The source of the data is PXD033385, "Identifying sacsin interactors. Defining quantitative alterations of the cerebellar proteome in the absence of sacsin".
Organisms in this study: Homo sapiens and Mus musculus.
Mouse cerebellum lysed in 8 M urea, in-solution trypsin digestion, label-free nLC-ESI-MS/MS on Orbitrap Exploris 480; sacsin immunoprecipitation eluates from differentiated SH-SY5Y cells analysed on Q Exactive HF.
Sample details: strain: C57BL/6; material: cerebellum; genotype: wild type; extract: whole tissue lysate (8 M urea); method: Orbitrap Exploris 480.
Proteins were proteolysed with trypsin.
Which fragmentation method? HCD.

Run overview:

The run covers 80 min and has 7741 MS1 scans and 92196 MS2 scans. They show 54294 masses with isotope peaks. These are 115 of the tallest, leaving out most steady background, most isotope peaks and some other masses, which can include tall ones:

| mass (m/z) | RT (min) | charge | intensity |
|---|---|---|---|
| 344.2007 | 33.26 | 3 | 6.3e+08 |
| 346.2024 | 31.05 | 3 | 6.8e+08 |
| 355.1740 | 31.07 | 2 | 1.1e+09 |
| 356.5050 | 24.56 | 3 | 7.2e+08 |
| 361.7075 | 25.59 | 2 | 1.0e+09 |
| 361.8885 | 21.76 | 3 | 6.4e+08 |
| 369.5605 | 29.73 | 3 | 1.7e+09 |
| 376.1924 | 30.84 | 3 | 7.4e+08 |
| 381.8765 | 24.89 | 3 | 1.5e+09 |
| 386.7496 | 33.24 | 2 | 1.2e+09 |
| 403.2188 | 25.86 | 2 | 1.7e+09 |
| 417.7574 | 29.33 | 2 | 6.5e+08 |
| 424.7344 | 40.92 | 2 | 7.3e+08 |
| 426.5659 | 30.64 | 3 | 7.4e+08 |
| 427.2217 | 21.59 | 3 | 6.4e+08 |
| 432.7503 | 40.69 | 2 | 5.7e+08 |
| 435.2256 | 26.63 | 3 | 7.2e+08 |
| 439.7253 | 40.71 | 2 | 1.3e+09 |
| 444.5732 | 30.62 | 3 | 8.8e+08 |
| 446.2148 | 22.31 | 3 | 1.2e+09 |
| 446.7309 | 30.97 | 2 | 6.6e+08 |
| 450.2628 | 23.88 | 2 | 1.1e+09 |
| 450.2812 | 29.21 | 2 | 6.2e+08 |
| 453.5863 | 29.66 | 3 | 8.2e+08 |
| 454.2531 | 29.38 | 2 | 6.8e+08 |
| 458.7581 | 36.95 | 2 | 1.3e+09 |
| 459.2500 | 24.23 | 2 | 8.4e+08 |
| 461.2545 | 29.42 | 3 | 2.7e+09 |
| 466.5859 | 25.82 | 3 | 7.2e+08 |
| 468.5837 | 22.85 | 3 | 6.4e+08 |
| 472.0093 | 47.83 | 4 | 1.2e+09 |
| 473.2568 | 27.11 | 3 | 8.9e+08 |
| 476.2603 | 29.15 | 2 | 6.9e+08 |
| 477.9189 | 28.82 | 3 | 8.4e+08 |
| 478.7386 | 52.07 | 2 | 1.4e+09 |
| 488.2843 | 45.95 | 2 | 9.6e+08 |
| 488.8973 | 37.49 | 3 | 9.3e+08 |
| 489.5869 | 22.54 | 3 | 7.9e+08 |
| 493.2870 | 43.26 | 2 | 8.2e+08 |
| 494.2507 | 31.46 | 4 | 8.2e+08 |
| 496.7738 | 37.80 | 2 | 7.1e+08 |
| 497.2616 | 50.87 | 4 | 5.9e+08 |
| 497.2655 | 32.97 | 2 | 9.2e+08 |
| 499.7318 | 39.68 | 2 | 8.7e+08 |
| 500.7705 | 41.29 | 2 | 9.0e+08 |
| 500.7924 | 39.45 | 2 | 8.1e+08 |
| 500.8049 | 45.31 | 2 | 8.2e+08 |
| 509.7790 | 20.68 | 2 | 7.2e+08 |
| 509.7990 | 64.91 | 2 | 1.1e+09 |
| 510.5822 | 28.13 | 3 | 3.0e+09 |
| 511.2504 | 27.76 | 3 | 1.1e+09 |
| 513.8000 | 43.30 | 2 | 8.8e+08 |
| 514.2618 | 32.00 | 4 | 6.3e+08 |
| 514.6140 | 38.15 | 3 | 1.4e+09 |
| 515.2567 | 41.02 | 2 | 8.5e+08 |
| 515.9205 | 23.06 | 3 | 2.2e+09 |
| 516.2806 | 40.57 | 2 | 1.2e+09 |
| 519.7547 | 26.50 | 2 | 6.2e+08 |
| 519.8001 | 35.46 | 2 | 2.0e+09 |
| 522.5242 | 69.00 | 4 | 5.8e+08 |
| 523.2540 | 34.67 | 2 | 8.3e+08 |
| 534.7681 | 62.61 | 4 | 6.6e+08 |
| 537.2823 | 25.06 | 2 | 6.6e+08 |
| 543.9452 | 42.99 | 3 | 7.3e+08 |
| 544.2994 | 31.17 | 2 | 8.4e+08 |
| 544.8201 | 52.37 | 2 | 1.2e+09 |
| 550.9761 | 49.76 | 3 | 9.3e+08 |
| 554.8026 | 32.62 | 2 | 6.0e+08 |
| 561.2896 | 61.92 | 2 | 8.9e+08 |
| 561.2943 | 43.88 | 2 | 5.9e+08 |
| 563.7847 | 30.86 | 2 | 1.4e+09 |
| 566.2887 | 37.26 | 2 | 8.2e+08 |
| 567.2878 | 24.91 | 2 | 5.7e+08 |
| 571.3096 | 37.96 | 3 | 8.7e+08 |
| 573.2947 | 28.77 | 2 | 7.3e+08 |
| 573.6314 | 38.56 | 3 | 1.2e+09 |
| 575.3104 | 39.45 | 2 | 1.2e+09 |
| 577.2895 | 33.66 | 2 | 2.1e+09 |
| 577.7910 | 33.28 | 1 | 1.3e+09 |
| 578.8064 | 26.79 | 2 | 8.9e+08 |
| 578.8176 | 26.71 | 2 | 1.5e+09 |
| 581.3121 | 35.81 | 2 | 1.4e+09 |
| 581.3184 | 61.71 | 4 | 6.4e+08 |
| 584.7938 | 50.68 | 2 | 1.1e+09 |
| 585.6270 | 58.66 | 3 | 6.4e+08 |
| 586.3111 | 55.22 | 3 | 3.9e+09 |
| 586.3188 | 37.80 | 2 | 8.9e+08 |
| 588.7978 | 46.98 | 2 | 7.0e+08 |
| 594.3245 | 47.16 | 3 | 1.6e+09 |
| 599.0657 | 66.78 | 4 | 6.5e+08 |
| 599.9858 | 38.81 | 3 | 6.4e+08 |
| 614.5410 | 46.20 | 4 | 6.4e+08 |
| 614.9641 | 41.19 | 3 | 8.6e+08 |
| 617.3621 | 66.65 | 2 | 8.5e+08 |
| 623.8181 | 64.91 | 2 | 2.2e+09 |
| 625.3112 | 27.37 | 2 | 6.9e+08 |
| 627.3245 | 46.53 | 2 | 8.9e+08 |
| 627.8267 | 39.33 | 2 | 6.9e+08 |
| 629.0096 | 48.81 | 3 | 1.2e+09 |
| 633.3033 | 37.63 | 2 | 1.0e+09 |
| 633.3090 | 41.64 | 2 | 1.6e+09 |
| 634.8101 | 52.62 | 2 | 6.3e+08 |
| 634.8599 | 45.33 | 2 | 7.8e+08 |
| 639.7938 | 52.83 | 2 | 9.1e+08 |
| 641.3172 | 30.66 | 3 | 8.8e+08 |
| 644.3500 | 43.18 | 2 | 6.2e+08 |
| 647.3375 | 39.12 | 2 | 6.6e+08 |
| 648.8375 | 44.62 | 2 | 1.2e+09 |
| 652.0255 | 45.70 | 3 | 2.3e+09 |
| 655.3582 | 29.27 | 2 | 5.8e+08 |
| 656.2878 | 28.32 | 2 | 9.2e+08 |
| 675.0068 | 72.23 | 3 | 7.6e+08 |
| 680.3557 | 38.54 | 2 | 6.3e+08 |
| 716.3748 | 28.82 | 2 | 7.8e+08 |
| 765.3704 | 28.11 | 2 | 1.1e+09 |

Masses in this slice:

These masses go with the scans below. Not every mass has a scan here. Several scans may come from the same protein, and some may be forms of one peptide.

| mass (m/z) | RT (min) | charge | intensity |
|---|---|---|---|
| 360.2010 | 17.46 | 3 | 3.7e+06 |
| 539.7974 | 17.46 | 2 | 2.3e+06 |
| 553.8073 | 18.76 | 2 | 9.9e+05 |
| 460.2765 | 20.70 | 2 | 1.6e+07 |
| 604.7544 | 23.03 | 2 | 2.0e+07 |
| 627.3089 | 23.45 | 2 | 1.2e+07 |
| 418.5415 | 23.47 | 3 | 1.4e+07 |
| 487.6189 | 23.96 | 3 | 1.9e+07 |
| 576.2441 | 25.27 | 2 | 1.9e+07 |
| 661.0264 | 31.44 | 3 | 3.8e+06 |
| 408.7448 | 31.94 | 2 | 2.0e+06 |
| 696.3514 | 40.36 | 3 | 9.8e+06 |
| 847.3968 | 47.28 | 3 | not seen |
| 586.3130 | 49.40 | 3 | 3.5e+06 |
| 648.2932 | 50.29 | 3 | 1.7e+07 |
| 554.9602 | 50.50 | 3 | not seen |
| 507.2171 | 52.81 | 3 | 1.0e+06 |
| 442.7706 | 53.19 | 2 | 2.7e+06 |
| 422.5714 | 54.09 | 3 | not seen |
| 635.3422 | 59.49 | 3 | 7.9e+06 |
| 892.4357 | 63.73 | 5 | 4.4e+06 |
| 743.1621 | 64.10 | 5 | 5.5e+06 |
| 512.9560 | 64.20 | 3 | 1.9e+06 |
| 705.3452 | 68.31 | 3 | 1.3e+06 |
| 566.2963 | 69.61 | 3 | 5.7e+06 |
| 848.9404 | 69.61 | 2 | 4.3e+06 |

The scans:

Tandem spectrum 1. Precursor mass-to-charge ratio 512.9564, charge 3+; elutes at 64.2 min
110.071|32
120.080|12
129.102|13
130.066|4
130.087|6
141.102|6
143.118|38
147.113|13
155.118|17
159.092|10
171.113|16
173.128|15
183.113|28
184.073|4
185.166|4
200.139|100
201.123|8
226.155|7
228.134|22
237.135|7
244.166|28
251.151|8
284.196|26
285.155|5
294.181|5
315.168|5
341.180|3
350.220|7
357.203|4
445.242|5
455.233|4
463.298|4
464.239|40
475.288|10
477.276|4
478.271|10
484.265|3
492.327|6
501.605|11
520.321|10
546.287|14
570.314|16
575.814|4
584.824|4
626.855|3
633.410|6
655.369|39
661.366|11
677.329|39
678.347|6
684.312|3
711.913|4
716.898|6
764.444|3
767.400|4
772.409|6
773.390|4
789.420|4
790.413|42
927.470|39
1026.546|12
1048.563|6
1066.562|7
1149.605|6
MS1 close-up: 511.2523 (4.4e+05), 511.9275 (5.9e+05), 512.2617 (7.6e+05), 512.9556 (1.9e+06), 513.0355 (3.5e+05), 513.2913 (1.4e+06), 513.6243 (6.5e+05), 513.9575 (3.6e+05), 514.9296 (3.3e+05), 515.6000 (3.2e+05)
Ion assignments: {"147.113": "y1 +K", "244.166": "y2 +P", "445.242": "y4 +SN", "546.287": "y5 +T", "677.329": "y6 +M", "790.413": "y7 +L", "927.470": "y8 +H", "464.239": "y8^2", "1026.546": "y9 +V", "570.314": "y10^2 +L", "626.855": "y11^2 +L", "655.369": "y12^2 +G", "711.913": "y13^2 +L", "228.134": "b2 +NL", "285.155": "b3 +G", "129.102": "y1-H2O", "130.087": "y1-NH3", "226.155": "y2-H2O", "341.180": "y3-NH3", "772.409": "y7-H2O", "773.390": "y7-NH3", "455.233": "y8-H2O^2", "200.139": "a2", "143.118": "int. LG-CO", "171.113": "int. LG", "237.135": "int. VH", "251.151": "int. HL", "284.196": "int. LGL", "350.220": "int. LVH", "110.071": "immonium H"}
Best match: NLGLLVHLMTSNPK (99%)
Protein: ATP-binding cassette sub-family A member 2 (Abca2, P41234)

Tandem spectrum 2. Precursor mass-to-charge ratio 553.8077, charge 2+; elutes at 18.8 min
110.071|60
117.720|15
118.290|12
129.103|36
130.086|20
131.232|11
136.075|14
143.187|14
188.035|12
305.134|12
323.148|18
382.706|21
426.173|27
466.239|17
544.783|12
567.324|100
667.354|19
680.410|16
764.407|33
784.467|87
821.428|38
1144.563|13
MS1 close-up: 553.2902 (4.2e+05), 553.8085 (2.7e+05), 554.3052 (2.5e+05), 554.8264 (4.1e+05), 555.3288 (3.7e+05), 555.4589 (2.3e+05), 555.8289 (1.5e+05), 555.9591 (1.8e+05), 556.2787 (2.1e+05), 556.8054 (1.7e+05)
Ion assignments: {"784.467": "y7", "323.148": "b4", "129.103": "y1-H2O", "130.086": "y1-NH3", "680.410": "y6-NH3", "305.134": "b4-H2O", "110.071": "immonium H"}
Best match: HGGASSPLPRK (35%) / other (65%)
Protein: DNA polymerase theta (Polq, Q8CGS6), if the peptide is right

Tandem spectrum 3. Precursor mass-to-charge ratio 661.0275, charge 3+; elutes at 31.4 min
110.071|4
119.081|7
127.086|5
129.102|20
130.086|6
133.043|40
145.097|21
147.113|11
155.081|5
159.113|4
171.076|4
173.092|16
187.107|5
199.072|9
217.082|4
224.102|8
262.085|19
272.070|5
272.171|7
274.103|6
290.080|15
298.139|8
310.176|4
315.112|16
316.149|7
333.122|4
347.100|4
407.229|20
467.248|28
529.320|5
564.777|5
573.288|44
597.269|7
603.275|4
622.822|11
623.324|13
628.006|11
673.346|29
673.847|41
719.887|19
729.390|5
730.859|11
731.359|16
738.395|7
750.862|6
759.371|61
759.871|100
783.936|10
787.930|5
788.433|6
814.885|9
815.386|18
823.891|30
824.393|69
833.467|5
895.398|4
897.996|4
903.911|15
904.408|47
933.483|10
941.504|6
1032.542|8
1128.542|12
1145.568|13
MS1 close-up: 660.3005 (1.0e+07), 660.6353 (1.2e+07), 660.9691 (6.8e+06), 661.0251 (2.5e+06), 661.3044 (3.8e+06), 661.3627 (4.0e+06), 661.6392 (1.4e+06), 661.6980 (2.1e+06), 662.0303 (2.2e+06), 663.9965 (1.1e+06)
Ion assignments: {"147.113": "y1 +K", "310.176": "y2 +Y", "407.229": "y3 +P", "719.887": "y12^2", "783.936": "y13^2 +K", "833.467": "y14^2 +V", "897.996": "y15^2 +E", "941.504": "y16^2 +S", "628.006": "y16^3", "187.107": "b2 +VS", "316.149": "b3 +E", "738.395": "b13^2", "787.930": "b14^2 +V", "129.102": "y1-H2O", "130.086": "y1-NH3", "298.139": "b3-H2O", "622.822": "b11-NH3^2", "729.390": "b13-H2O^2", "159.113": "a2", "623.324": "b11-NH3^2+i", "788.433": "b14^2+i"}
Best match: VSEVKPTYRNSITVPYK (90%)
Protein: Transcriptional activator protein Pur-alpha (Pura, P42669)
Likely co-fragmented peptide: ATC[Carbamidomethyl]EGDTVPDFQETRPR (3+, m/z 660.30): b2 173.092, y2 272.171, b3 333.122, y4 529.320, y7 933.483, y9 1145.568

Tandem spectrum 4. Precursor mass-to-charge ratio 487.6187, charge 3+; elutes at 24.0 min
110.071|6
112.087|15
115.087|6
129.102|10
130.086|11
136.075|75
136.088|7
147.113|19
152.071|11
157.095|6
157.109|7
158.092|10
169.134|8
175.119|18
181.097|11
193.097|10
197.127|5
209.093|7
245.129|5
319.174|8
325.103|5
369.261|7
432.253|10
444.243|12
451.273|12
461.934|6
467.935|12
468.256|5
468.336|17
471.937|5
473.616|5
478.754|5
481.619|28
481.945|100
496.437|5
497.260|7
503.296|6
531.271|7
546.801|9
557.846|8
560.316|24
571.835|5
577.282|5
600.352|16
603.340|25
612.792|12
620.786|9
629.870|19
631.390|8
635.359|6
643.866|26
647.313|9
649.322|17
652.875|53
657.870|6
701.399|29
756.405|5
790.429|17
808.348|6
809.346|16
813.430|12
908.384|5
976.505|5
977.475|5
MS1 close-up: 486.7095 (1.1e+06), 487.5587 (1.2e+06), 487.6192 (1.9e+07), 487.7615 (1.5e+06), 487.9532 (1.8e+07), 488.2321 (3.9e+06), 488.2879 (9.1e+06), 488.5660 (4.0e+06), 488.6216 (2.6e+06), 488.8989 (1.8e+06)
Ion assignments: {"175.119": "y1 +R", "319.174": "y3 +GS", "432.253": "y4 +L", "503.296": "y5 +A", "560.316": "y6 +G", "497.260": "y10^2", "546.801": "y11^2 +V", "603.340": "y12^2 +L", "652.875": "y13^2 +V", "369.261": "b3 +RVL", "468.336": "b4 +V", "631.390": "b5 +Y", "451.273": "b8^2 +GGR", "571.835": "b11^2 +GAL", "600.352": "b12^2 +G", "643.866": "b13^2 +S", "157.109": "y1-H2O", "158.092": "y1-NH3", "245.129": "y2-NH3", "756.405": "y8-NH3", "813.430": "y9-NH3", "976.505": "y10-NH3", "635.359": "b13-NH3^2", "481.619": "prec-H2O^3", "481.945": "prec-NH3^3", "112.087": "immonium R-NH3", "136.075": "immonium Y"}
Best match: RVLVYGGRGALGSR (99%)
Protein: Dihydropteridine reductase (Qdpr, Q8BVI4)

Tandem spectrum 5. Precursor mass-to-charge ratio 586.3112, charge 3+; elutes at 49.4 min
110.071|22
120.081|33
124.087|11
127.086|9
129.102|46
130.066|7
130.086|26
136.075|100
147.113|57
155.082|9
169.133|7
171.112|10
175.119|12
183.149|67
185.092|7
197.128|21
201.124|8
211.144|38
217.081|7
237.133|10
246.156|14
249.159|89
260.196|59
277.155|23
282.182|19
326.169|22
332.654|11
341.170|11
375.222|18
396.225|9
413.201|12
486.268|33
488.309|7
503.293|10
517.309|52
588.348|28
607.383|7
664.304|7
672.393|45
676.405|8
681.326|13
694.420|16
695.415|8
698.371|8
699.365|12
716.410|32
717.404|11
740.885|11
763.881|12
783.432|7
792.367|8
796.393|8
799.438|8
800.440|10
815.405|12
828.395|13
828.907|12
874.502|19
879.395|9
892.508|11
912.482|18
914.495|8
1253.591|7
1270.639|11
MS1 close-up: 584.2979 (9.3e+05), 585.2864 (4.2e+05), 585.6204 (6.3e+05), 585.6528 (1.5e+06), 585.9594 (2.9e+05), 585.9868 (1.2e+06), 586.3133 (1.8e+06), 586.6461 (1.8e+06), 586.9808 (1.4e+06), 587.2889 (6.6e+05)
Ion assignments: {"147.113": "y1 +K", "260.196": "y2 +I", "375.222": "y3 +D", "488.309": "y4 +I", "672.393": "y6 +SP", "800.440": "y7 +Q", "914.495": "y8 +N", "1270.639": "y12", "740.885": "y14^2 +PI", "277.155": "b2 +LY", "129.102": "y1-H2O", "130.086": "y1-NH3", "783.432": "y7-NH3", "249.159": "a2", "282.182": "int. PIA", "326.169": "int. PID", "396.225": "int. PIAN", "413.201": "int. SPID", "136.075": "immonium Y"}
Best match: LYPIANGNNQSPIDIK (99%)
Protein: Carbonic anhydrase 1 (Ca1, P13634)

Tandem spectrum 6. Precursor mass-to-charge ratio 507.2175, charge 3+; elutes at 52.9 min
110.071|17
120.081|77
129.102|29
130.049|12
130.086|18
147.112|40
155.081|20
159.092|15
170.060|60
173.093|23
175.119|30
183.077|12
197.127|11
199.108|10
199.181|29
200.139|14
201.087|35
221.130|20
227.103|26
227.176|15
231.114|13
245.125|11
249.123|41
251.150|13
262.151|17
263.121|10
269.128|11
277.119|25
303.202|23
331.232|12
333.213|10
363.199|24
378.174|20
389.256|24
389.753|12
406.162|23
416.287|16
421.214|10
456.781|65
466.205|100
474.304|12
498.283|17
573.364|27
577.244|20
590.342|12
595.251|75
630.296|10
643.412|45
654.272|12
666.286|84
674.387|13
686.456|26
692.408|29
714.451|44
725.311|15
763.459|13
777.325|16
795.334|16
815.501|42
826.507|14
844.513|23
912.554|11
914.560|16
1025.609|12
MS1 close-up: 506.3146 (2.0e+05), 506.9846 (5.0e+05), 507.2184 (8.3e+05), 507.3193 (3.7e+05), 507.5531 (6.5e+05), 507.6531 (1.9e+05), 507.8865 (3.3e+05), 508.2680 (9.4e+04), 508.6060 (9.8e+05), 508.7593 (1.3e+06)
Ion assignments: {"175.119": "y1 +R", "262.151": "y2 +S", "363.199": "y3 +T", "466.205": "y4 +C", "595.251": "y5 +E", "666.286": "y6 +A", "795.334": "y7 +E", "249.123": "b2 +FT", "654.272": "b5 +FEE", "725.311": "b6 +A", "245.125": "y2-NH3", "577.244": "y5-H2O", "777.325": "y7-H2O", "231.114": "b2-H2O", "221.130": "a2", "406.162": "int. FEE", "120.081": "immonium F"}
Best match: FTFEEAEAECTSR (99%)
Protein: Versican core protein (Vcan, Q62059)

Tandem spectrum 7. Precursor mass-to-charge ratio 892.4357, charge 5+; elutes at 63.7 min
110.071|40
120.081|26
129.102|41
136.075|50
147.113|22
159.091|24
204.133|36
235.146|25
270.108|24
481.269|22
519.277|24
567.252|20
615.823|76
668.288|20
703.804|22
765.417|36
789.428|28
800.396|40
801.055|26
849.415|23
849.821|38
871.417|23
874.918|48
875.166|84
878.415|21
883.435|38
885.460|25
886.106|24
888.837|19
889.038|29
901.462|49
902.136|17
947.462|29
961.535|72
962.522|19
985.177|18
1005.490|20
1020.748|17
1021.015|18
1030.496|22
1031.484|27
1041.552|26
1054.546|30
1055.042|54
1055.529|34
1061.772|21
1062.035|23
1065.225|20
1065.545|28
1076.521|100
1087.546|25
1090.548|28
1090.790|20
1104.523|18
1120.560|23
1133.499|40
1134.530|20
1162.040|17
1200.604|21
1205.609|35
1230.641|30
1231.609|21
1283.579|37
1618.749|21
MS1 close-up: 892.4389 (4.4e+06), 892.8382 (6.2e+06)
Ion assignments: {"147.113": "y1 +K", "204.133": "y2 +G", "519.277": "y5 +SLD", "765.417": "y7 +FV", "961.535": "y9 +PV", "481.269": "y9^2", "1230.641": "y12 +PGD", "615.823": "y12^2", "789.428": "y15^2 +PLH", "901.462": "y24^3", "1041.552": "y28^3", "1065.225": "y29^3 +A", "1133.499": "b10", "567.252": "b10^2", "668.288": "b12^2 +MA", "703.804": "b13^2 +A", "1618.749": "b15 +VI", "878.415": "b16^2 +H", "1104.523": "b20^2", "1162.040": "b21^2 +D", "1283.579": "b23^2 +QD", "1076.521": "b28^3", "1231.609": "b33^3", "129.102": "y1-H2O", "1031.484": "b19-H2O^2", "888.837": "prec-NH3^5", "270.108": "int. PGD", "110.071": "immonium H", "120.081": "immonium F", "136.075": "immonium Y", "159.091": "immonium W", "889.038": "prec-NH3^5+i"}
Best match: VDYPRNESGDMAAVIHPNLQDQDWKPLHPGDPVFVSLDGK via the M+1 peak (85%) / other (15%)
Protein: Aspartoacylase (Aspa, Q8R3P0)

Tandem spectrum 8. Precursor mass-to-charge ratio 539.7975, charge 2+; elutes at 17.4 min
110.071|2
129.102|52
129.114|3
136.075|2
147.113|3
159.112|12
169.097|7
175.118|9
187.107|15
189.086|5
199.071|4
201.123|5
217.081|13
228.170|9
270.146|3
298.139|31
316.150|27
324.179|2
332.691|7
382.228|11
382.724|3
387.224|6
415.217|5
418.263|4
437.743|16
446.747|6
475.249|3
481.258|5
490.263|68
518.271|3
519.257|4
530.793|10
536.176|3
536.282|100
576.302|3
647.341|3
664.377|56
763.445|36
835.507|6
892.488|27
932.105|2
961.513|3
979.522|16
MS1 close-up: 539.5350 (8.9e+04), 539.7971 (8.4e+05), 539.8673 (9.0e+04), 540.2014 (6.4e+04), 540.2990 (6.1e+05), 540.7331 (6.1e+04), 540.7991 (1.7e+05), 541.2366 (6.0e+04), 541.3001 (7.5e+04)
Compared with scan 3, the neutral mass is about 902.48 Da lighter. Shared peaks include that scan's b2 and b3. Shifted by that mass, divided by the ion's charge: scan 3's y13^2 to 332.691 (y5^2 here), y14^2 to 382.228 (y6^2 here), y15^2 to 446.747 (y7^2 here), y16^2 to 490.263 (y8^2 here).
Ion assignments: {"175.118": "y1 +R", "536.282": "y4 +PTY", "664.377": "y5 +K", "332.691": "y5^2", "763.445": "y6 +V", "382.228": "y6^2", "892.488": "y7 +E", "446.747": "y7^2", "979.522": "y8 +S", "490.263": "y8^2", "187.107": "b2 +VS", "316.150": "b3 +E", "415.217": "b4 +V", "518.271": "y4-H2O", "519.257": "y4-NH3", "324.179": "y5-NH3^2", "437.743": "y7-H2O^2", "961.513": "y8-H2O", "481.258": "y8-H2O^2", "169.097": "b2-H2O", "298.139": "b3-H2O", "159.112": "a2", "387.224": "a4", "530.793": "prec-H2O^2", "189.086": "int. SE-CO", "199.071": "int. SE-H2O", "217.081": "int. SE", "228.170": "int. VK", "129.114": "immonium R", "136.075": "immonium Y"}
Best match: VSEVKPTYR (99%)
Protein: Transcriptional activator protein Pur-alpha (Pura, P42669)

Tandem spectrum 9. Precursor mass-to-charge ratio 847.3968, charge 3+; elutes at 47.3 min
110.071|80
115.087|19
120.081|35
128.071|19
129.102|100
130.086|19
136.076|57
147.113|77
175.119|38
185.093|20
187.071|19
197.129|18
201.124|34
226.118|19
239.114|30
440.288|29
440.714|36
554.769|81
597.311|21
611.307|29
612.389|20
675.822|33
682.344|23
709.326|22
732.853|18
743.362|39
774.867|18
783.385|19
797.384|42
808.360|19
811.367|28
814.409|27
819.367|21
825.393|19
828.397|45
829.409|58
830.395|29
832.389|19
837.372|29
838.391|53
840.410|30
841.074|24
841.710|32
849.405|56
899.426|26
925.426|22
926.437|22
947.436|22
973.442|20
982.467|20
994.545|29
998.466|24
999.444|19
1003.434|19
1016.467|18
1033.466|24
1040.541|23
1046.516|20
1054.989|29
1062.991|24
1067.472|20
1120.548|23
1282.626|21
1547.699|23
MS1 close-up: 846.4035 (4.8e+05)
Ion assignments: {"175.119": "y1 +R", "947.436": "y8", "743.362": "b6", "440.714": "b7^2 +H", "554.769": "b9^2 +LD", "611.307": "b10^2 +I", "732.853": "b12^2 +EN", "797.384": "b13^2 +E", "838.391": "b14-NH3^2", "1016.467": "b17-H2O^2", "110.071": "immonium H"}
Best match: NRINNMHLDIENEVNNEMANR (90%)
Protein: CYFIP-related Rac1 interactor A (Cyria, Q8BHZ0)

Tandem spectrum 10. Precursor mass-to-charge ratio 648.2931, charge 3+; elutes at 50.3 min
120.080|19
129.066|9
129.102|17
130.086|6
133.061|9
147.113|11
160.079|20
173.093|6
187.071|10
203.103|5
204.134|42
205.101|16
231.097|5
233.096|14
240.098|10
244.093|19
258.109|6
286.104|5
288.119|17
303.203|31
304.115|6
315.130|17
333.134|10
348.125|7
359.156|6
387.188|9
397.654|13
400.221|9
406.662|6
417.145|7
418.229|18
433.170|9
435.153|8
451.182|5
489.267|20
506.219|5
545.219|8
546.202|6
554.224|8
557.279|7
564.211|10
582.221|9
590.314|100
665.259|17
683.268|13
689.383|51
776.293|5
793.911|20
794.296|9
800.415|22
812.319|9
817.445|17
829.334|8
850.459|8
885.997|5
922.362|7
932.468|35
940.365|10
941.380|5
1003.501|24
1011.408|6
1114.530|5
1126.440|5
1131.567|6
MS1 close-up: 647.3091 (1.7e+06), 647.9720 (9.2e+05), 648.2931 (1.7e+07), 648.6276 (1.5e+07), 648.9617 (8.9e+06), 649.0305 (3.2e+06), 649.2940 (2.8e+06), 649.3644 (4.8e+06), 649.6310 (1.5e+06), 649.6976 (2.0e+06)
Ion assignments: {"147.113": "y1 +K", "204.134": "y2 +G", "303.203": "y3 +V", "418.229": "y4 +D", "489.267": "y5 +A", "590.314": "y6 +T", "689.383": "y7 +V", "817.445": "y8 +Q", "932.468": "y9 +D", "1003.501": "y10 +A", "1131.567": "y11 +Q", "233.096": "b2 +MT", "348.125": "b3 +D", "435.153": "b4 +S", "582.221": "b5 +F", "683.268": "b6 +T", "812.319": "b7 +E", "940.365": "b8 +Q", "1011.408": "b9 +A", "1126.440": "b10 +D", "129.102": "y1-H2O", "130.086": "y1-NH3", "400.221": "y4-H2O", "800.415": "y8-NH3", "1114.530": "y11-NH3", "557.279": "y11-H2O^2", "417.145": "b4-H2O", "564.211": "b5-H2O", "665.259": "b6-H2O", "794.296": "b7-H2O", "922.362": "b8-H2O", "205.101": "a2", "554.224": "a5", "173.093": "int. TA", "187.071": "int. AD", "203.103": "int. TE-CO", "231.097": "int. TE", "240.098": "int. EQ-H2O", "244.093": "int. DQ", "258.109": "int. EQ", "286.104": "int. TDS-H2O", "288.119": "int. TAD", "304.115": "int. TDS", "315.130": "int. QAD", "359.156": "int. TEQ", "387.188": "int. VTAD", "451.182": "int. TDSF", "120.080": "immonium F"}
Best match: MTDSFTEQADQVTADVGK (99%)
Protein: Dihydropteridine reductase (Qdpr, Q8BVI4)

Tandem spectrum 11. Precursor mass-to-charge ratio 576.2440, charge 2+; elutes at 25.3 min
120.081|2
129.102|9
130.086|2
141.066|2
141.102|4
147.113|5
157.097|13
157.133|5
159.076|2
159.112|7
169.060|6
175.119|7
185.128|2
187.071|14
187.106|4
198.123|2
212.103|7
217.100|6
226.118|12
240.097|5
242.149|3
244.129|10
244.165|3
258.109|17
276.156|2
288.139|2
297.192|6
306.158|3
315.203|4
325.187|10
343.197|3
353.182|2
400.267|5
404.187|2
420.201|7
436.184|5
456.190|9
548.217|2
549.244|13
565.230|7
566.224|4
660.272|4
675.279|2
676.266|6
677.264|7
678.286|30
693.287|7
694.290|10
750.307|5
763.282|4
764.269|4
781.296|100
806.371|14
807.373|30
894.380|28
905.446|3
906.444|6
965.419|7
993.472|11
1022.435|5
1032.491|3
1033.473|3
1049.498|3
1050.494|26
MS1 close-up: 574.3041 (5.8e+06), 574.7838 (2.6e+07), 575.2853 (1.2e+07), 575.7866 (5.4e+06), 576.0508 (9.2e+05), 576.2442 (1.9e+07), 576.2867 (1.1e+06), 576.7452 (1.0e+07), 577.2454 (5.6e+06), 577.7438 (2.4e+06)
Ion assignments: {"175.119": "y1 +R", "306.158": "y2 +M", "420.201": "y3 +N", "549.244": "y4 +E", "678.286": "y5 +E", "781.296": "y6 +C", "894.380": "y7 +L", "965.419": "y8 +A", "1022.435": "y9 +G", "187.071": "b2 +EG", "258.109": "b3 +A", "660.272": "y5-H2O", "763.282": "y6-H2O", "764.269": "y6-NH3", "169.060": "b2-H2O", "240.097": "b3-H2O", "353.182": "b4-H2O", "456.190": "b5-H2O", "159.076": "a2", "157.133": "int. AL-CO", "185.128": "int. AL", "217.100": "int. LC", "242.149": "int. GAL", "288.139": "int. ALC"}
Best match: EGALCEENMR (99%)
Protein: Elongation factor 2 (Eef2, P58252)

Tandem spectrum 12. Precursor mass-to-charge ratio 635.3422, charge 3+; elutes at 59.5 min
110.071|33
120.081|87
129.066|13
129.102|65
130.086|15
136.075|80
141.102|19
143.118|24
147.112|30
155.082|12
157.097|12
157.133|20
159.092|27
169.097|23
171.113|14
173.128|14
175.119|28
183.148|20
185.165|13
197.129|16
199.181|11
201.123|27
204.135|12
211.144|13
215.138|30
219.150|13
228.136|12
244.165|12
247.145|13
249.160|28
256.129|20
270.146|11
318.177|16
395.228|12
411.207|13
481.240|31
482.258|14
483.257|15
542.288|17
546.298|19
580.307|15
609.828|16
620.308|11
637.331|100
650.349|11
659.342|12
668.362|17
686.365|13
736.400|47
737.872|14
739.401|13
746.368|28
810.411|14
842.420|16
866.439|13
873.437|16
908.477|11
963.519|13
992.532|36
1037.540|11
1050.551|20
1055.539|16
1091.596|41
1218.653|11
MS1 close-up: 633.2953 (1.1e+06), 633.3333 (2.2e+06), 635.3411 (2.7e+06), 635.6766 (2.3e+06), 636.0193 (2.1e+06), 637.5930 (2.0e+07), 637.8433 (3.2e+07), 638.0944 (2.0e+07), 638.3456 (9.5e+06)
Ion assignments: {"147.112": "y1 +K", "204.135": "y2 +G", "318.177": "y3 +N", "481.240": "y4 +Y", "580.307": "y5 +V", "637.331": "y6 +G", "736.400": "y7 +V", "963.519": "y10 +GGL", "482.258": "y10^2", "1050.551": "y11 +S", "1218.653": "y13 +PA", "609.828": "y13^2", "686.365": "b7", "1055.539": "b12", "129.102": "y1-H2O", "130.086": "y1-NH3", "620.308": "y6-NH3", "650.349": "y14-H2O^2", "737.872": "y16-NH3^2", "395.228": "b4-H2O", "668.362": "b7-H2O", "1037.540": "b12-H2O", "215.138": "a2", "228.136": "int. GGL", "256.129": "int. PAS", "483.257": "int. PASGGL", "136.075": "immonium Y"}
Best match: ELGLSSVPASGGLVGVYNGK (99%)
Protein: Prenylcysteine oxidase 1 (Pcyox1, Q9CQF9)

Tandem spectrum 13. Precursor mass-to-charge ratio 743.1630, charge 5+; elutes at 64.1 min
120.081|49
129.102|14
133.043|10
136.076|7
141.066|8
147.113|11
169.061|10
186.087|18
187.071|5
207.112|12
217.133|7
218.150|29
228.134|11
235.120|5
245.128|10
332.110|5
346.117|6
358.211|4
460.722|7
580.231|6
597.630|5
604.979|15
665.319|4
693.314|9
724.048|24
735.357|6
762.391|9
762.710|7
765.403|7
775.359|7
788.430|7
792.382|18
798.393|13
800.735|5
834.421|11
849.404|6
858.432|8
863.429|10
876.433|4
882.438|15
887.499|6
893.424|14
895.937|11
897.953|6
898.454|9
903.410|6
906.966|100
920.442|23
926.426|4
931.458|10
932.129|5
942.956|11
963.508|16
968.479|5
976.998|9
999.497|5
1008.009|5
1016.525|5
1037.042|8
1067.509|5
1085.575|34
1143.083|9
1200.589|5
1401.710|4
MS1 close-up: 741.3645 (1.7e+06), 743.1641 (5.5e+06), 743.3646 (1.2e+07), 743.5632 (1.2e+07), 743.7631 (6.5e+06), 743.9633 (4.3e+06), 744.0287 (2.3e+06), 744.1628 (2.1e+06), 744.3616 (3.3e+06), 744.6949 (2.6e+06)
Ion assignments: {"147.113": "y1 +K", "218.150": "y2 +A", "788.430": "y7", "887.499": "y8 +V", "1016.525": "y9 +E", "1401.710": "y12 +EQQ", "765.403": "y13^2 +K", "858.432": "y14^2 +W", "906.966": "y15^2 +P", "604.979": "y15^3", "963.508": "y16^2 +L", "1037.042": "y17^2 +F", "1085.575": "y18^2 +P", "724.048": "y18^3", "1143.083": "y19^2 +D", "762.391": "y19^3", "1200.589": "y20^2 +D", "800.735": "y20^3", "834.421": "y21^3 +T", "863.429": "y22^3 +S", "882.438": "y23^3 +G", "931.458": "y24^3 +F", "186.087": "b2 +AN", "346.117": "b3 +C[Carbamidomethyl]", "580.231": "b5 +PH", "693.314": "b6 +I", "792.382": "b7 +V", "920.442": "b8 +Q", "460.722": "b8^2", "1067.509": "b9 +F", "129.102": "y1-H2O", "897.953": "y15-H2O^2", "898.454": "y15-NH3^2", "169.061": "b2-NH3", "775.359": "b7-NH3", "903.410": "b8-NH3", "665.319": "a6", "187.071": "int. AD", "217.133": "int. PF-CO", "228.134": "int. VQ", "235.120": "int. PH", "245.128": "int. PF", "332.110": "int. TDD", "358.211": "int. PFL", "120.081": "immonium F", "133.043": "immonium C(cam)"}
Best match: ANC[Carbamidomethyl]PHIVQFGSTDDPFLPWKEQQEVADRLDAK (99%)
Protein: Serine hydrolase RBBP9 (Rbbp9, O88851)

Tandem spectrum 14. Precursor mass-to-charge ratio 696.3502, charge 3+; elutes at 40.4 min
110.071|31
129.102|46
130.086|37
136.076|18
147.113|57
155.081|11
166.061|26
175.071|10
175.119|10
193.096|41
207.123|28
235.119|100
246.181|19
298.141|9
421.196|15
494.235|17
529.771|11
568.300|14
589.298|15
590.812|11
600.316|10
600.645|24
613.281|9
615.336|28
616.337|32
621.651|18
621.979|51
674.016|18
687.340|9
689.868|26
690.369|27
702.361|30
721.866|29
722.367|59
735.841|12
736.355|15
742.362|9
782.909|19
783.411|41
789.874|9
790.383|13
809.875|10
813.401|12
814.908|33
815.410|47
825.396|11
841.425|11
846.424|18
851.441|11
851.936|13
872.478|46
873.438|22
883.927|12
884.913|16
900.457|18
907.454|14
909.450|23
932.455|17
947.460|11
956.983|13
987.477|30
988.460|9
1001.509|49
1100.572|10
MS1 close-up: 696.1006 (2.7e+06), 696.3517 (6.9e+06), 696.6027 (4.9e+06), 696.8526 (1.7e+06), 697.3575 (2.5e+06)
Ion assignments: {"147.113": "y1 +K", "615.336": "y5", "702.361": "y6 +S", "872.478": "y8 +GI", "1001.509": "y9 +E", "1100.572": "y10 +V", "736.355": "y13^2 +PC[Carbamidomethyl]N", "907.454": "y16^2 +SRV", "956.983": "y17^2 +V", "175.071": "b2 +SS", "616.337": "b6", "873.438": "b8 +PC[Carbamidomethyl]", "987.477": "b9 +N", "494.235": "b9^2", "129.102": "y1-H2O", "130.086": "y1-NH3"}
Best match: SSVSRVPC[Carbamidomethyl]NVEGISPELEK (99%)
Protein: Glucocorticoid-induced transcript 1 protein (Glcci1, Q8K3I9)

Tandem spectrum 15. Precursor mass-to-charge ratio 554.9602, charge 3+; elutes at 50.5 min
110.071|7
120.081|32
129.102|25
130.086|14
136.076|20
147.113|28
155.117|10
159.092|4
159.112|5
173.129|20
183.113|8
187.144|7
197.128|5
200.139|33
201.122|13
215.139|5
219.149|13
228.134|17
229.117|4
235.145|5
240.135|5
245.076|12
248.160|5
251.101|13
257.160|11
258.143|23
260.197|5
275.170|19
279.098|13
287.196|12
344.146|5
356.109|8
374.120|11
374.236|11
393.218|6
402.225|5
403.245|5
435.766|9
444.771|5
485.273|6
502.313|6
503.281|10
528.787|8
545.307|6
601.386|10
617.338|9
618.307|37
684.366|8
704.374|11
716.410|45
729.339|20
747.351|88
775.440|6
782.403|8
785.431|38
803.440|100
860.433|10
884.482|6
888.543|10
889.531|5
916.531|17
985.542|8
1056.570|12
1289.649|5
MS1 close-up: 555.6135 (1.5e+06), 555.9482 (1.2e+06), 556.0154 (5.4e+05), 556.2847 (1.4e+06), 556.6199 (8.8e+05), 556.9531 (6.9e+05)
Ion assignments: {"147.113": "y1 +K", "275.170": "y2 +Q", "374.236": "y3 +V", "503.281": "y4 +E", "618.307": "y5 +D", "747.351": "y6 +E", "860.433": "y7 +I", "782.403": "y13^2", "403.245": "b3 +VFR", "502.313": "b4 +V", "601.386": "b5 +V", "716.410": "b6 +D", "803.440": "b7 +S", "402.225": "b7^2", "916.531": "b8 +I", "1289.649": "b11 +EDE", "129.102": "y1-H2O", "130.086": "y1-NH3", "257.160": "y2-H2O", "258.143": "y2-NH3", "485.273": "y4-H2O", "729.339": "y6-H2O", "785.431": "b7-H2O", "393.218": "b7-H2O^2", "219.149": "a2", "775.440": "a7", "173.129": "int. SI-CO", "183.113": "int. SI-H2O", "200.139": "int. VQ-CO", "201.122": "int. SI", "228.134": "int. VQ", "229.117": "int. EV", "245.076": "int. ED", "344.146": "int. DEV", "356.109": "int. EDE-H2O", "374.120": "int. EDE", "120.081": "immonium F"}
Best match: VFRVVDSIEDEVQK (99%)
Protein: Phenylalanine--tRNA ligase alpha subunit (Farsa, Q8C0C7)

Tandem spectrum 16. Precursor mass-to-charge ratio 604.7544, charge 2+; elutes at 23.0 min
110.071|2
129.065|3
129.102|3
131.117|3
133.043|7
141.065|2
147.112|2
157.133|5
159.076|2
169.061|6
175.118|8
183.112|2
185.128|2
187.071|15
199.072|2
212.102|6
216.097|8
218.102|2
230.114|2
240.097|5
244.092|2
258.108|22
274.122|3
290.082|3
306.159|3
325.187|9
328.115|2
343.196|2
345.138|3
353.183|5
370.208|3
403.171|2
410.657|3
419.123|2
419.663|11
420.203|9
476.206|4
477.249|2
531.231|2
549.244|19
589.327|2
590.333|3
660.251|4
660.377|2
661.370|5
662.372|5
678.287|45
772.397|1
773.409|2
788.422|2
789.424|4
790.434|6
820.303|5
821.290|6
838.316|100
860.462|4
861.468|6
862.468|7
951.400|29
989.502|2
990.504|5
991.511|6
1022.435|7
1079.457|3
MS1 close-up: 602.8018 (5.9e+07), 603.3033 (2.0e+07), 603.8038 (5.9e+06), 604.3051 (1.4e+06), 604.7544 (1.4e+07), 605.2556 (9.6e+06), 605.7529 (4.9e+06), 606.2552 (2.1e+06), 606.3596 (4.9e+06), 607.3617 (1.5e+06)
Relative to scan 11, the neutral mass is about 57.02 Da heavier. The peaks in common include scan 11's b2, b3, y1, y2, y3, y4 and y5. Moved by the same mass: that scan's y6 to 838.316, y7 to 951.400, y8 to 1022.435, y9 to 1079.457.
Ion assignments: {"175.118": "y1 +R", "306.159": "y2 +M", "420.203": "y3 +N", "549.244": "y4 +E", "678.287": "y5 +E", "838.316": "y6 +C[Carbamidomethyl]", "419.663": "y6^2", "951.400": "y7 +L", "476.206": "y7^2", "1022.435": "y8 +A", "1079.457": "y9 +G", "187.071": "b2 +EG", "258.108": "b3 +A", "403.171": "y3-NH3", "531.231": "y4-H2O", "820.303": "y6-H2O", "821.290": "y6-NH3", "410.657": "y6-H2O^2", "169.061": "b2-H2O", "240.097": "b3-H2O", "353.183": "b4-H2O", "159.076": "a2", "230.114": "a3", "129.065": "int. GA", "157.133": "int. AL-CO", "185.128": "int. AL", "216.097": "int. EN-CO", "244.092": "int. EN", "274.122": "int. LC[Carbamidomethyl]", "290.082": "int. C[Carbamidomethyl]E", "419.123": "int. C[Carbamidomethyl]EE", "133.043": "immonium C(cam)"}
Best match: EGALC[Carbamidomethyl]EENMR (99%)
Protein: Elongation factor 2 (Eef2, P58252)

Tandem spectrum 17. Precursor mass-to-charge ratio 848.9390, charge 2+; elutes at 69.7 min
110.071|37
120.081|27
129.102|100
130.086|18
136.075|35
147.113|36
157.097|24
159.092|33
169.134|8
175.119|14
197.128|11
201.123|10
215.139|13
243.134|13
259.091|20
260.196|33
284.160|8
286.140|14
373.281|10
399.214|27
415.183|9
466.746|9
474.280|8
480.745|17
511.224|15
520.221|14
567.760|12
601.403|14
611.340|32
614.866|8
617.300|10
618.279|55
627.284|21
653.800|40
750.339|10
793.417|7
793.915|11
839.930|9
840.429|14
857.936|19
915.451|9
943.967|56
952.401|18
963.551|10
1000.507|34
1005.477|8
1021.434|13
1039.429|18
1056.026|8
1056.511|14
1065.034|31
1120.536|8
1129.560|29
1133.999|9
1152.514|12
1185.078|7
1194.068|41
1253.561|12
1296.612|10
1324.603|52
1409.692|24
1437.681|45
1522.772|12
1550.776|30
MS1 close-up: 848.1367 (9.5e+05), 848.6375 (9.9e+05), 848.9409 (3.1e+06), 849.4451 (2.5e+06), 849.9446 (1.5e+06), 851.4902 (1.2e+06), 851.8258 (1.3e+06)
Ion assignments: {"147.113": "y1 +K", "260.196": "y2 +L", "373.281": "y3 +I", "474.280": "y9^2", "952.401": "b8", "1039.429": "b9 +S", "520.221": "b9^2", "1152.514": "b10 +L", "1253.561": "b11 +T", "627.284": "b11^2", "1324.603": "b12 +A", "1437.681": "b13 +I", "1550.776": "b14 +L", "129.102": "y1-H2O", "130.086": "y1-NH3", "1522.772": "y14-H2O", "1021.434": "b9-H2O", "567.760": "b10-H2O^2", "618.279": "b11-H2O^2", "653.800": "b12-H2O^2", "1296.612": "a12", "1409.692": "a13", "839.930": "prec-H2O^2", "840.429": "prec-NH3^2", "120.081": "immonium F"}
Best match: RMFEGEMASLTAILK (99%)
Protein: Ketosamine-3-kinase (Fn3krp, Q8K274)

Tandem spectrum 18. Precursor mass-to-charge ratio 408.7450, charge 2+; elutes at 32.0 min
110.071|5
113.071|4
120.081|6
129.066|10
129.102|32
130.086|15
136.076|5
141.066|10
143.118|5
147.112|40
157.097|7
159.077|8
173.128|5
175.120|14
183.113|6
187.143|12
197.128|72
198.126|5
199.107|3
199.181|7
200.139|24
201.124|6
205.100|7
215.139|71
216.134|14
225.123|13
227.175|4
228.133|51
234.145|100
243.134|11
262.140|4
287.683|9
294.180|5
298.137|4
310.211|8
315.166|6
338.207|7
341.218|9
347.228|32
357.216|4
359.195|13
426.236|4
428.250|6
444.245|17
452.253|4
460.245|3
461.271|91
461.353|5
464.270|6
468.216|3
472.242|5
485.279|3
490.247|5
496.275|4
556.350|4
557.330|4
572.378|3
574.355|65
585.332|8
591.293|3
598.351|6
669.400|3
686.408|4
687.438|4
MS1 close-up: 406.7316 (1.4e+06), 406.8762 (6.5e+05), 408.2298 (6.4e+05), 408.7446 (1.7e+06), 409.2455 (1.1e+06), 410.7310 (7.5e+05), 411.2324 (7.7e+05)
Ion assignments: {"147.112": "y1 +K", "234.145": "y2 +S", "347.228": "y3 +I", "461.271": "y4 +N", "574.355": "y5 +I", "287.683": "y5^2", "687.438": "y6 +L", "243.134": "b2 +EL", "129.102": "y1-H2O", "130.086": "y1-NH3", "216.134": "y2-H2O", "444.245": "y4-NH3", "556.350": "y5-H2O", "557.330": "y5-NH3", "225.123": "b2-H2O", "338.207": "b3-H2O", "452.253": "b4-H2O", "215.139": "a2", "173.128": "int. IS-CO", "183.113": "int. IS-H2O", "199.181": "int. LI-CO", "200.139": "int. IN-CO", "201.124": "int. IS", "227.175": "int. LI", "228.133": "int. IN", "315.166": "int. NIS", "341.218": "int. LIN", "428.250": "int. INIS"}
Best match: ELINISK (99%)
Protein: DNA-directed RNA polymerase II subunit RPB1 (Polr2a, P08775)

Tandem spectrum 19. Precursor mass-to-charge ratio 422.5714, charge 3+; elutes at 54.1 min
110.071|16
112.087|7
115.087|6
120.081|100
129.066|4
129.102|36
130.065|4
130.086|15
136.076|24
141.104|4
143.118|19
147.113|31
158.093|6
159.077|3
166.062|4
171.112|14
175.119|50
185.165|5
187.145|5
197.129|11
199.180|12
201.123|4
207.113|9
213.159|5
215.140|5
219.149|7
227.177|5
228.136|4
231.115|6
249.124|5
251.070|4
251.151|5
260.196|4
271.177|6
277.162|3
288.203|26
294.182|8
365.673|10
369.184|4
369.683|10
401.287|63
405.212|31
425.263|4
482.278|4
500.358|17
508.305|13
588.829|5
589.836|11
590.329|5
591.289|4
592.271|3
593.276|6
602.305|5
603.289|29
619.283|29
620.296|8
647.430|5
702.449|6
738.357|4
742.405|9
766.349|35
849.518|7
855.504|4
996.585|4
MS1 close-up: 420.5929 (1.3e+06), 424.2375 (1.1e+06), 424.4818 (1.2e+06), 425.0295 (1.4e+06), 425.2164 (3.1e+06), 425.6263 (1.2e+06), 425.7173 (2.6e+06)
Ion assignments: {"175.119": "y1 +R", "288.203": "y2 +I", "401.287": "y3 +L", "500.358": "y4 +V", "647.430": "y5 +F", "589.836": "y9^2", "619.283": "b5", "766.349": "b6 +F", "158.093": "y1-NH3", "271.177": "y2-NH3", "207.113": "a2", "591.289": "a5", "738.357": "a6", "185.165": "int. VL-CO", "199.180": "int. LI-CO", "213.159": "int. VL", "227.177": "int. LI", "112.087": "immonium R-NH3", "120.081": "immonium F"}
Best match: SFRP[Oxidation]DFVLIR (45%) / other (55%)
Protein: Synapsin-2 (Syn2, Q64332), if the peptide is right

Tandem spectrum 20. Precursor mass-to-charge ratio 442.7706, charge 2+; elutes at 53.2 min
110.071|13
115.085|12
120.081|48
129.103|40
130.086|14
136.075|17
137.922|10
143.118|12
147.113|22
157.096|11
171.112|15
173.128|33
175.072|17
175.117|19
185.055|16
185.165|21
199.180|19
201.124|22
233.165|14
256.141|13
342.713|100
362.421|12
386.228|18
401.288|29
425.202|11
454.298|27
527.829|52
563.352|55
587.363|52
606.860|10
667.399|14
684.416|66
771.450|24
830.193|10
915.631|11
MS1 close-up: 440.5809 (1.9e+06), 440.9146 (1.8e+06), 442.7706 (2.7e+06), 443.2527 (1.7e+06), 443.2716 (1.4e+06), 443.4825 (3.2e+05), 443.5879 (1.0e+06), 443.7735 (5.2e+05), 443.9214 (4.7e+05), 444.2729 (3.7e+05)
Ion assignments: {"175.117": "y1 +R", "401.288": "y3 +LL", "587.363": "y4 +W", "684.416": "y5 +P", "342.713": "y5^2", "771.450": "y6 +S", "386.228": "y6^2", "201.124": "b2 +IS", "667.399": "y5-NH3", "173.128": "a2"}
Best match: ISPWLLR (98%)
Protein: DNA-directed RNA polymerase II subunit RPB1 (Polr2a, P08775)

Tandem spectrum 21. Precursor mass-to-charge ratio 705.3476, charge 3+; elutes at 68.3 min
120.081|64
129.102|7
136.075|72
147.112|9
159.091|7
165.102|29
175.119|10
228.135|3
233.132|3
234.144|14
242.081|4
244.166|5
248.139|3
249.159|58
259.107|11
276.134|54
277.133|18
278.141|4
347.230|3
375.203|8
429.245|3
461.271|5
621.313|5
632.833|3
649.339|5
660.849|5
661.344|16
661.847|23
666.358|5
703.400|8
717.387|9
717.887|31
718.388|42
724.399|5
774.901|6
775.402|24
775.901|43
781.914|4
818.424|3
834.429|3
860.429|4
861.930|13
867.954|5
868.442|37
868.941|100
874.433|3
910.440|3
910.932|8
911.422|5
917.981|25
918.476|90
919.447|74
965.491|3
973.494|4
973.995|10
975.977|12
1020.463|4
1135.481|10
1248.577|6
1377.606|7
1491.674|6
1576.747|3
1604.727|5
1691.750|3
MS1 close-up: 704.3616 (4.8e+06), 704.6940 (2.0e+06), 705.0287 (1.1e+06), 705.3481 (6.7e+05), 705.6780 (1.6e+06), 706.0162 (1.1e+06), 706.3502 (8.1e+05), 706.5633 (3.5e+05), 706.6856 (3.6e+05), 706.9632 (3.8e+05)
Ion assignments: {"147.112": "y1 +K", "234.144": "y2 +S", "347.230": "y3 +L", "461.271": "y4 +N", "703.400": "y6 +LE", "818.424": "y7 +D", "965.491": "y8 +F", "724.399": "y12^2", "781.914": "y13^2 +D", "861.930": "y14^2 +C[Carbamidomethyl]", "919.447": "y15^2 +D", "975.977": "y16^2 +I", "129.102": "y1-H2O", "910.440": "y15-H2O^2", "910.932": "y15-NH3^2", "249.159": "a2", "120.081": "immonium F", "136.075": "immonium Y"}
Best match: YIDC[Carbamidomethyl]DLNRVFDLENLSK (99%)
Protein: Aspartoacylase (Aspa, Q8R3P0)

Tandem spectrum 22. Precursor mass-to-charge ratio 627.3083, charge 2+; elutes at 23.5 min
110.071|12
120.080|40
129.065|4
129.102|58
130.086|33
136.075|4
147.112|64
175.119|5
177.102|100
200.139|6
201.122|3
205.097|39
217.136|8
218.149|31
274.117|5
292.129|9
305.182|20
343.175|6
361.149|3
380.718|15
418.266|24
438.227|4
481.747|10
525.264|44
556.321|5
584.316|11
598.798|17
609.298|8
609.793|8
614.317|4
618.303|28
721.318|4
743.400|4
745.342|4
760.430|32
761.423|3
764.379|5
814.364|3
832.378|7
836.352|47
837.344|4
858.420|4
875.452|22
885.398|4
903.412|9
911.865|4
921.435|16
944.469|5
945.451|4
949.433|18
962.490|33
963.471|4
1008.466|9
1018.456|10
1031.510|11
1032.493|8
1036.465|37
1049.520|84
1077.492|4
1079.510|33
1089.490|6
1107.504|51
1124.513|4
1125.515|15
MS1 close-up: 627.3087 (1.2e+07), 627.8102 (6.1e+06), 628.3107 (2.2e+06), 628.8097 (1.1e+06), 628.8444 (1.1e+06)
Ion assignments: {"147.112": "y1 +K", "218.149": "y2 +A", "305.182": "y3 +S", "418.266": "y4 +L", "760.430": "y7 +ARD", "380.718": "y7^2", "875.452": "y8 +D", "438.227": "y8^2", "962.490": "y9 +S", "481.747": "y9^2", "1049.520": "y10 +S", "525.264": "y10^2", "598.798": "y11^2 +F", "205.097": "b2 +GF", "292.129": "b3 +S", "721.318": "b7", "836.352": "b8 +D", "949.433": "b9 +L", "1036.465": "b10 +S", "1107.504": "b11 +A", "129.102": "y1-H2O", "130.086": "y1-NH3", "200.139": "y2-H2O", "201.122": "y2-NH3", "743.400": "y7-NH3", "944.469": "y9-H2O", "1031.510": "y10-H2O", "1032.493": "y10-NH3", "274.117": "b3-H2O", "361.149": "b4-H2O", "1018.456": "b10-H2O", "1089.490": "b11-H2O", "177.102": "a2", "921.435": "a9", "1008.466": "a10", "1079.510": "a11", "618.303": "prec-H2O^2", "120.080": "immonium F"}
Best match: GFSSDARDLSAK (99%)
Protein: Parvalbumin alpha (Pvalb, P32848)

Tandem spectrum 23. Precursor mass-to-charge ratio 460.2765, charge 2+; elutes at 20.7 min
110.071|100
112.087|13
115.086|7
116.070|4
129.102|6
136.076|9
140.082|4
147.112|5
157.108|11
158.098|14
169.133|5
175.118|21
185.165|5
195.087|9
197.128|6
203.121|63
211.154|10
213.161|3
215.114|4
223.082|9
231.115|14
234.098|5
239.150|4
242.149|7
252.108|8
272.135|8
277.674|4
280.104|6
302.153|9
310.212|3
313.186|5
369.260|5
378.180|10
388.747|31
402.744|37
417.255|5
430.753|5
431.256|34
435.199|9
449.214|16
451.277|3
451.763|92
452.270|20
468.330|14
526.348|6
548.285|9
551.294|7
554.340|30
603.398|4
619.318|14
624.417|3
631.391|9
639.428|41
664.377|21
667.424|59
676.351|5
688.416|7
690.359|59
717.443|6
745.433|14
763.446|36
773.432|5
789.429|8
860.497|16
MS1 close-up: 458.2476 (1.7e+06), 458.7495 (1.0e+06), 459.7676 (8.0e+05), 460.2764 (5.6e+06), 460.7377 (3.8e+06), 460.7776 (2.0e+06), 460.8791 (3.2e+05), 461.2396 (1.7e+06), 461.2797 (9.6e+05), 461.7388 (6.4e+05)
Against scan 4, the neutral mass is about 541.30 Da lighter. Recurring here: that scan's b3, b4, b5 and y1.
Ion assignments: {"175.118": "y1 +R", "551.294": "y5", "664.377": "y6 +L", "763.446": "y7 +V", "369.260": "b3 +RVL", "468.330": "b4 +V", "631.391": "b5 +Y", "688.416": "b6 +G", "745.433": "b7 +G", "157.108": "y1-H2O", "215.114": "y2-NH3", "272.135": "y3-NH3", "435.199": "y4-NH3", "239.150": "b2-NH3", "603.398": "a5", "717.443": "a7", "451.277": "prec-H2O^2", "451.763": "prec-NH3^2", "112.087": "immonium R-NH3", "136.076": "immonium Y"}
Best match: RVLVYGGR (99%)
Protein: Dihydropteridine reductase (Qdpr, Q8BVI4)

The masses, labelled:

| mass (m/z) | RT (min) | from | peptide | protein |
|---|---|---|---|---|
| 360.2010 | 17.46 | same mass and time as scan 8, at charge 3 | VSEVKPTYR | Pura |
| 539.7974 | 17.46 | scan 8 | VSEVKPTYR | Pura |
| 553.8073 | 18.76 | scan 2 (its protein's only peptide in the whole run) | HGGASSPLPRK (only a guess) | Polq, if the peptide is right (rests on one peptide) |
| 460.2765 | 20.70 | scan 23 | RVLVYGGR | Qdpr |
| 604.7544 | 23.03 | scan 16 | EGALC[Carbamidomethyl]EENMR | Eef2 |
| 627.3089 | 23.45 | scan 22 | GFSSDARDLSAK | Pvalb |
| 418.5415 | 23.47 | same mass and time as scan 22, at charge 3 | GFSSDARDLSAK | Pvalb |
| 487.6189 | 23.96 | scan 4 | RVLVYGGRGALGSR | Qdpr |
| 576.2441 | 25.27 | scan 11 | EGALCEENMR | Eef2 |
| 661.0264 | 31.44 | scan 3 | VSEVKPTYRNSITVPYK | Pura |
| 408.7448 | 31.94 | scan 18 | ELINISK | Polr2a |
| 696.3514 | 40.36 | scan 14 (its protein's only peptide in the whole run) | SSVSRVPC[Carbamidomethyl]NVEGISPELEK | Glcci1 (rests on one peptide) |
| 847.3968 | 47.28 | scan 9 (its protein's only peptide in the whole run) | NRINNMHLDIENEVNNEMANR | Cyria (rests on one peptide) |
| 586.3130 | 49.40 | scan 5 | LYPIANGNNQSPIDIK | Ca1 |
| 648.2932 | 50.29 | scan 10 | MTDSFTEQADQVTADVGK | Qdpr |
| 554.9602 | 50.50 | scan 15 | VFRVVDSIEDEVQK | Farsa |
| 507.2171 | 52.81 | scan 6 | FTFEEAEAECTSR | Vcan |
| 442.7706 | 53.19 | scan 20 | ISPWLLR | Polr2a |
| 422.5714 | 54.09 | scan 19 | SFRP[Oxidation]DFVLIR (only a guess) | Syn2, if the peptide is right |
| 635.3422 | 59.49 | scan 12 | ELGLSSVPASGGLVGVYNGK | Pcyox1 |
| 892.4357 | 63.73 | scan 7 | VDYPRNESGDMAAVIHPNLQDQDWKPLHPGDPVFVSLDGK via the M+1 peak | Aspa |
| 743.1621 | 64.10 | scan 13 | ANC[Carbamidomethyl]PHIVQFGSTDDPFLPWKEQQEVADRLDAK | Rbbp9 |
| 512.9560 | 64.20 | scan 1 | NLGLLVHLMTSNPK | Abca2 |
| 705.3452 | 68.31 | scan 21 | YIDC[Carbamidomethyl]DLNRVFDLENLSK | Aspa |
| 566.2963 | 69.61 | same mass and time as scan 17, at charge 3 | RMFEGEMASLTAILK | Fn3krp |
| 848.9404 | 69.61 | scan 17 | RMFEGEMASLTAILK | Fn3krp |

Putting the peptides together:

- Scans 3 and 8: 2 peptides of Transcriptional activator protein Pur-alpha (Pura, P42669). These scans cover residues 245-261 of its 321 residues.
- Scans 4, 10 and 23: 3 peptides of Dihydropteridine reductase (Qdpr, Q8BVI4). These scans cover residues 9-22 and 53-70 of its 241 residues.
- Scans 7 and 21: 2 peptides of Aspartoacylase (Aspa, Q8R3P0). These scans cover residues 63-79 and 228-267 of its 312 residues.
- Scans 18 and 20: 2 peptides of DNA-directed RNA polymerase II subunit RPB1 (Polr2a, P08775). These scans cover residues 1126-1132 and 1207-1213 of its 1970 residues.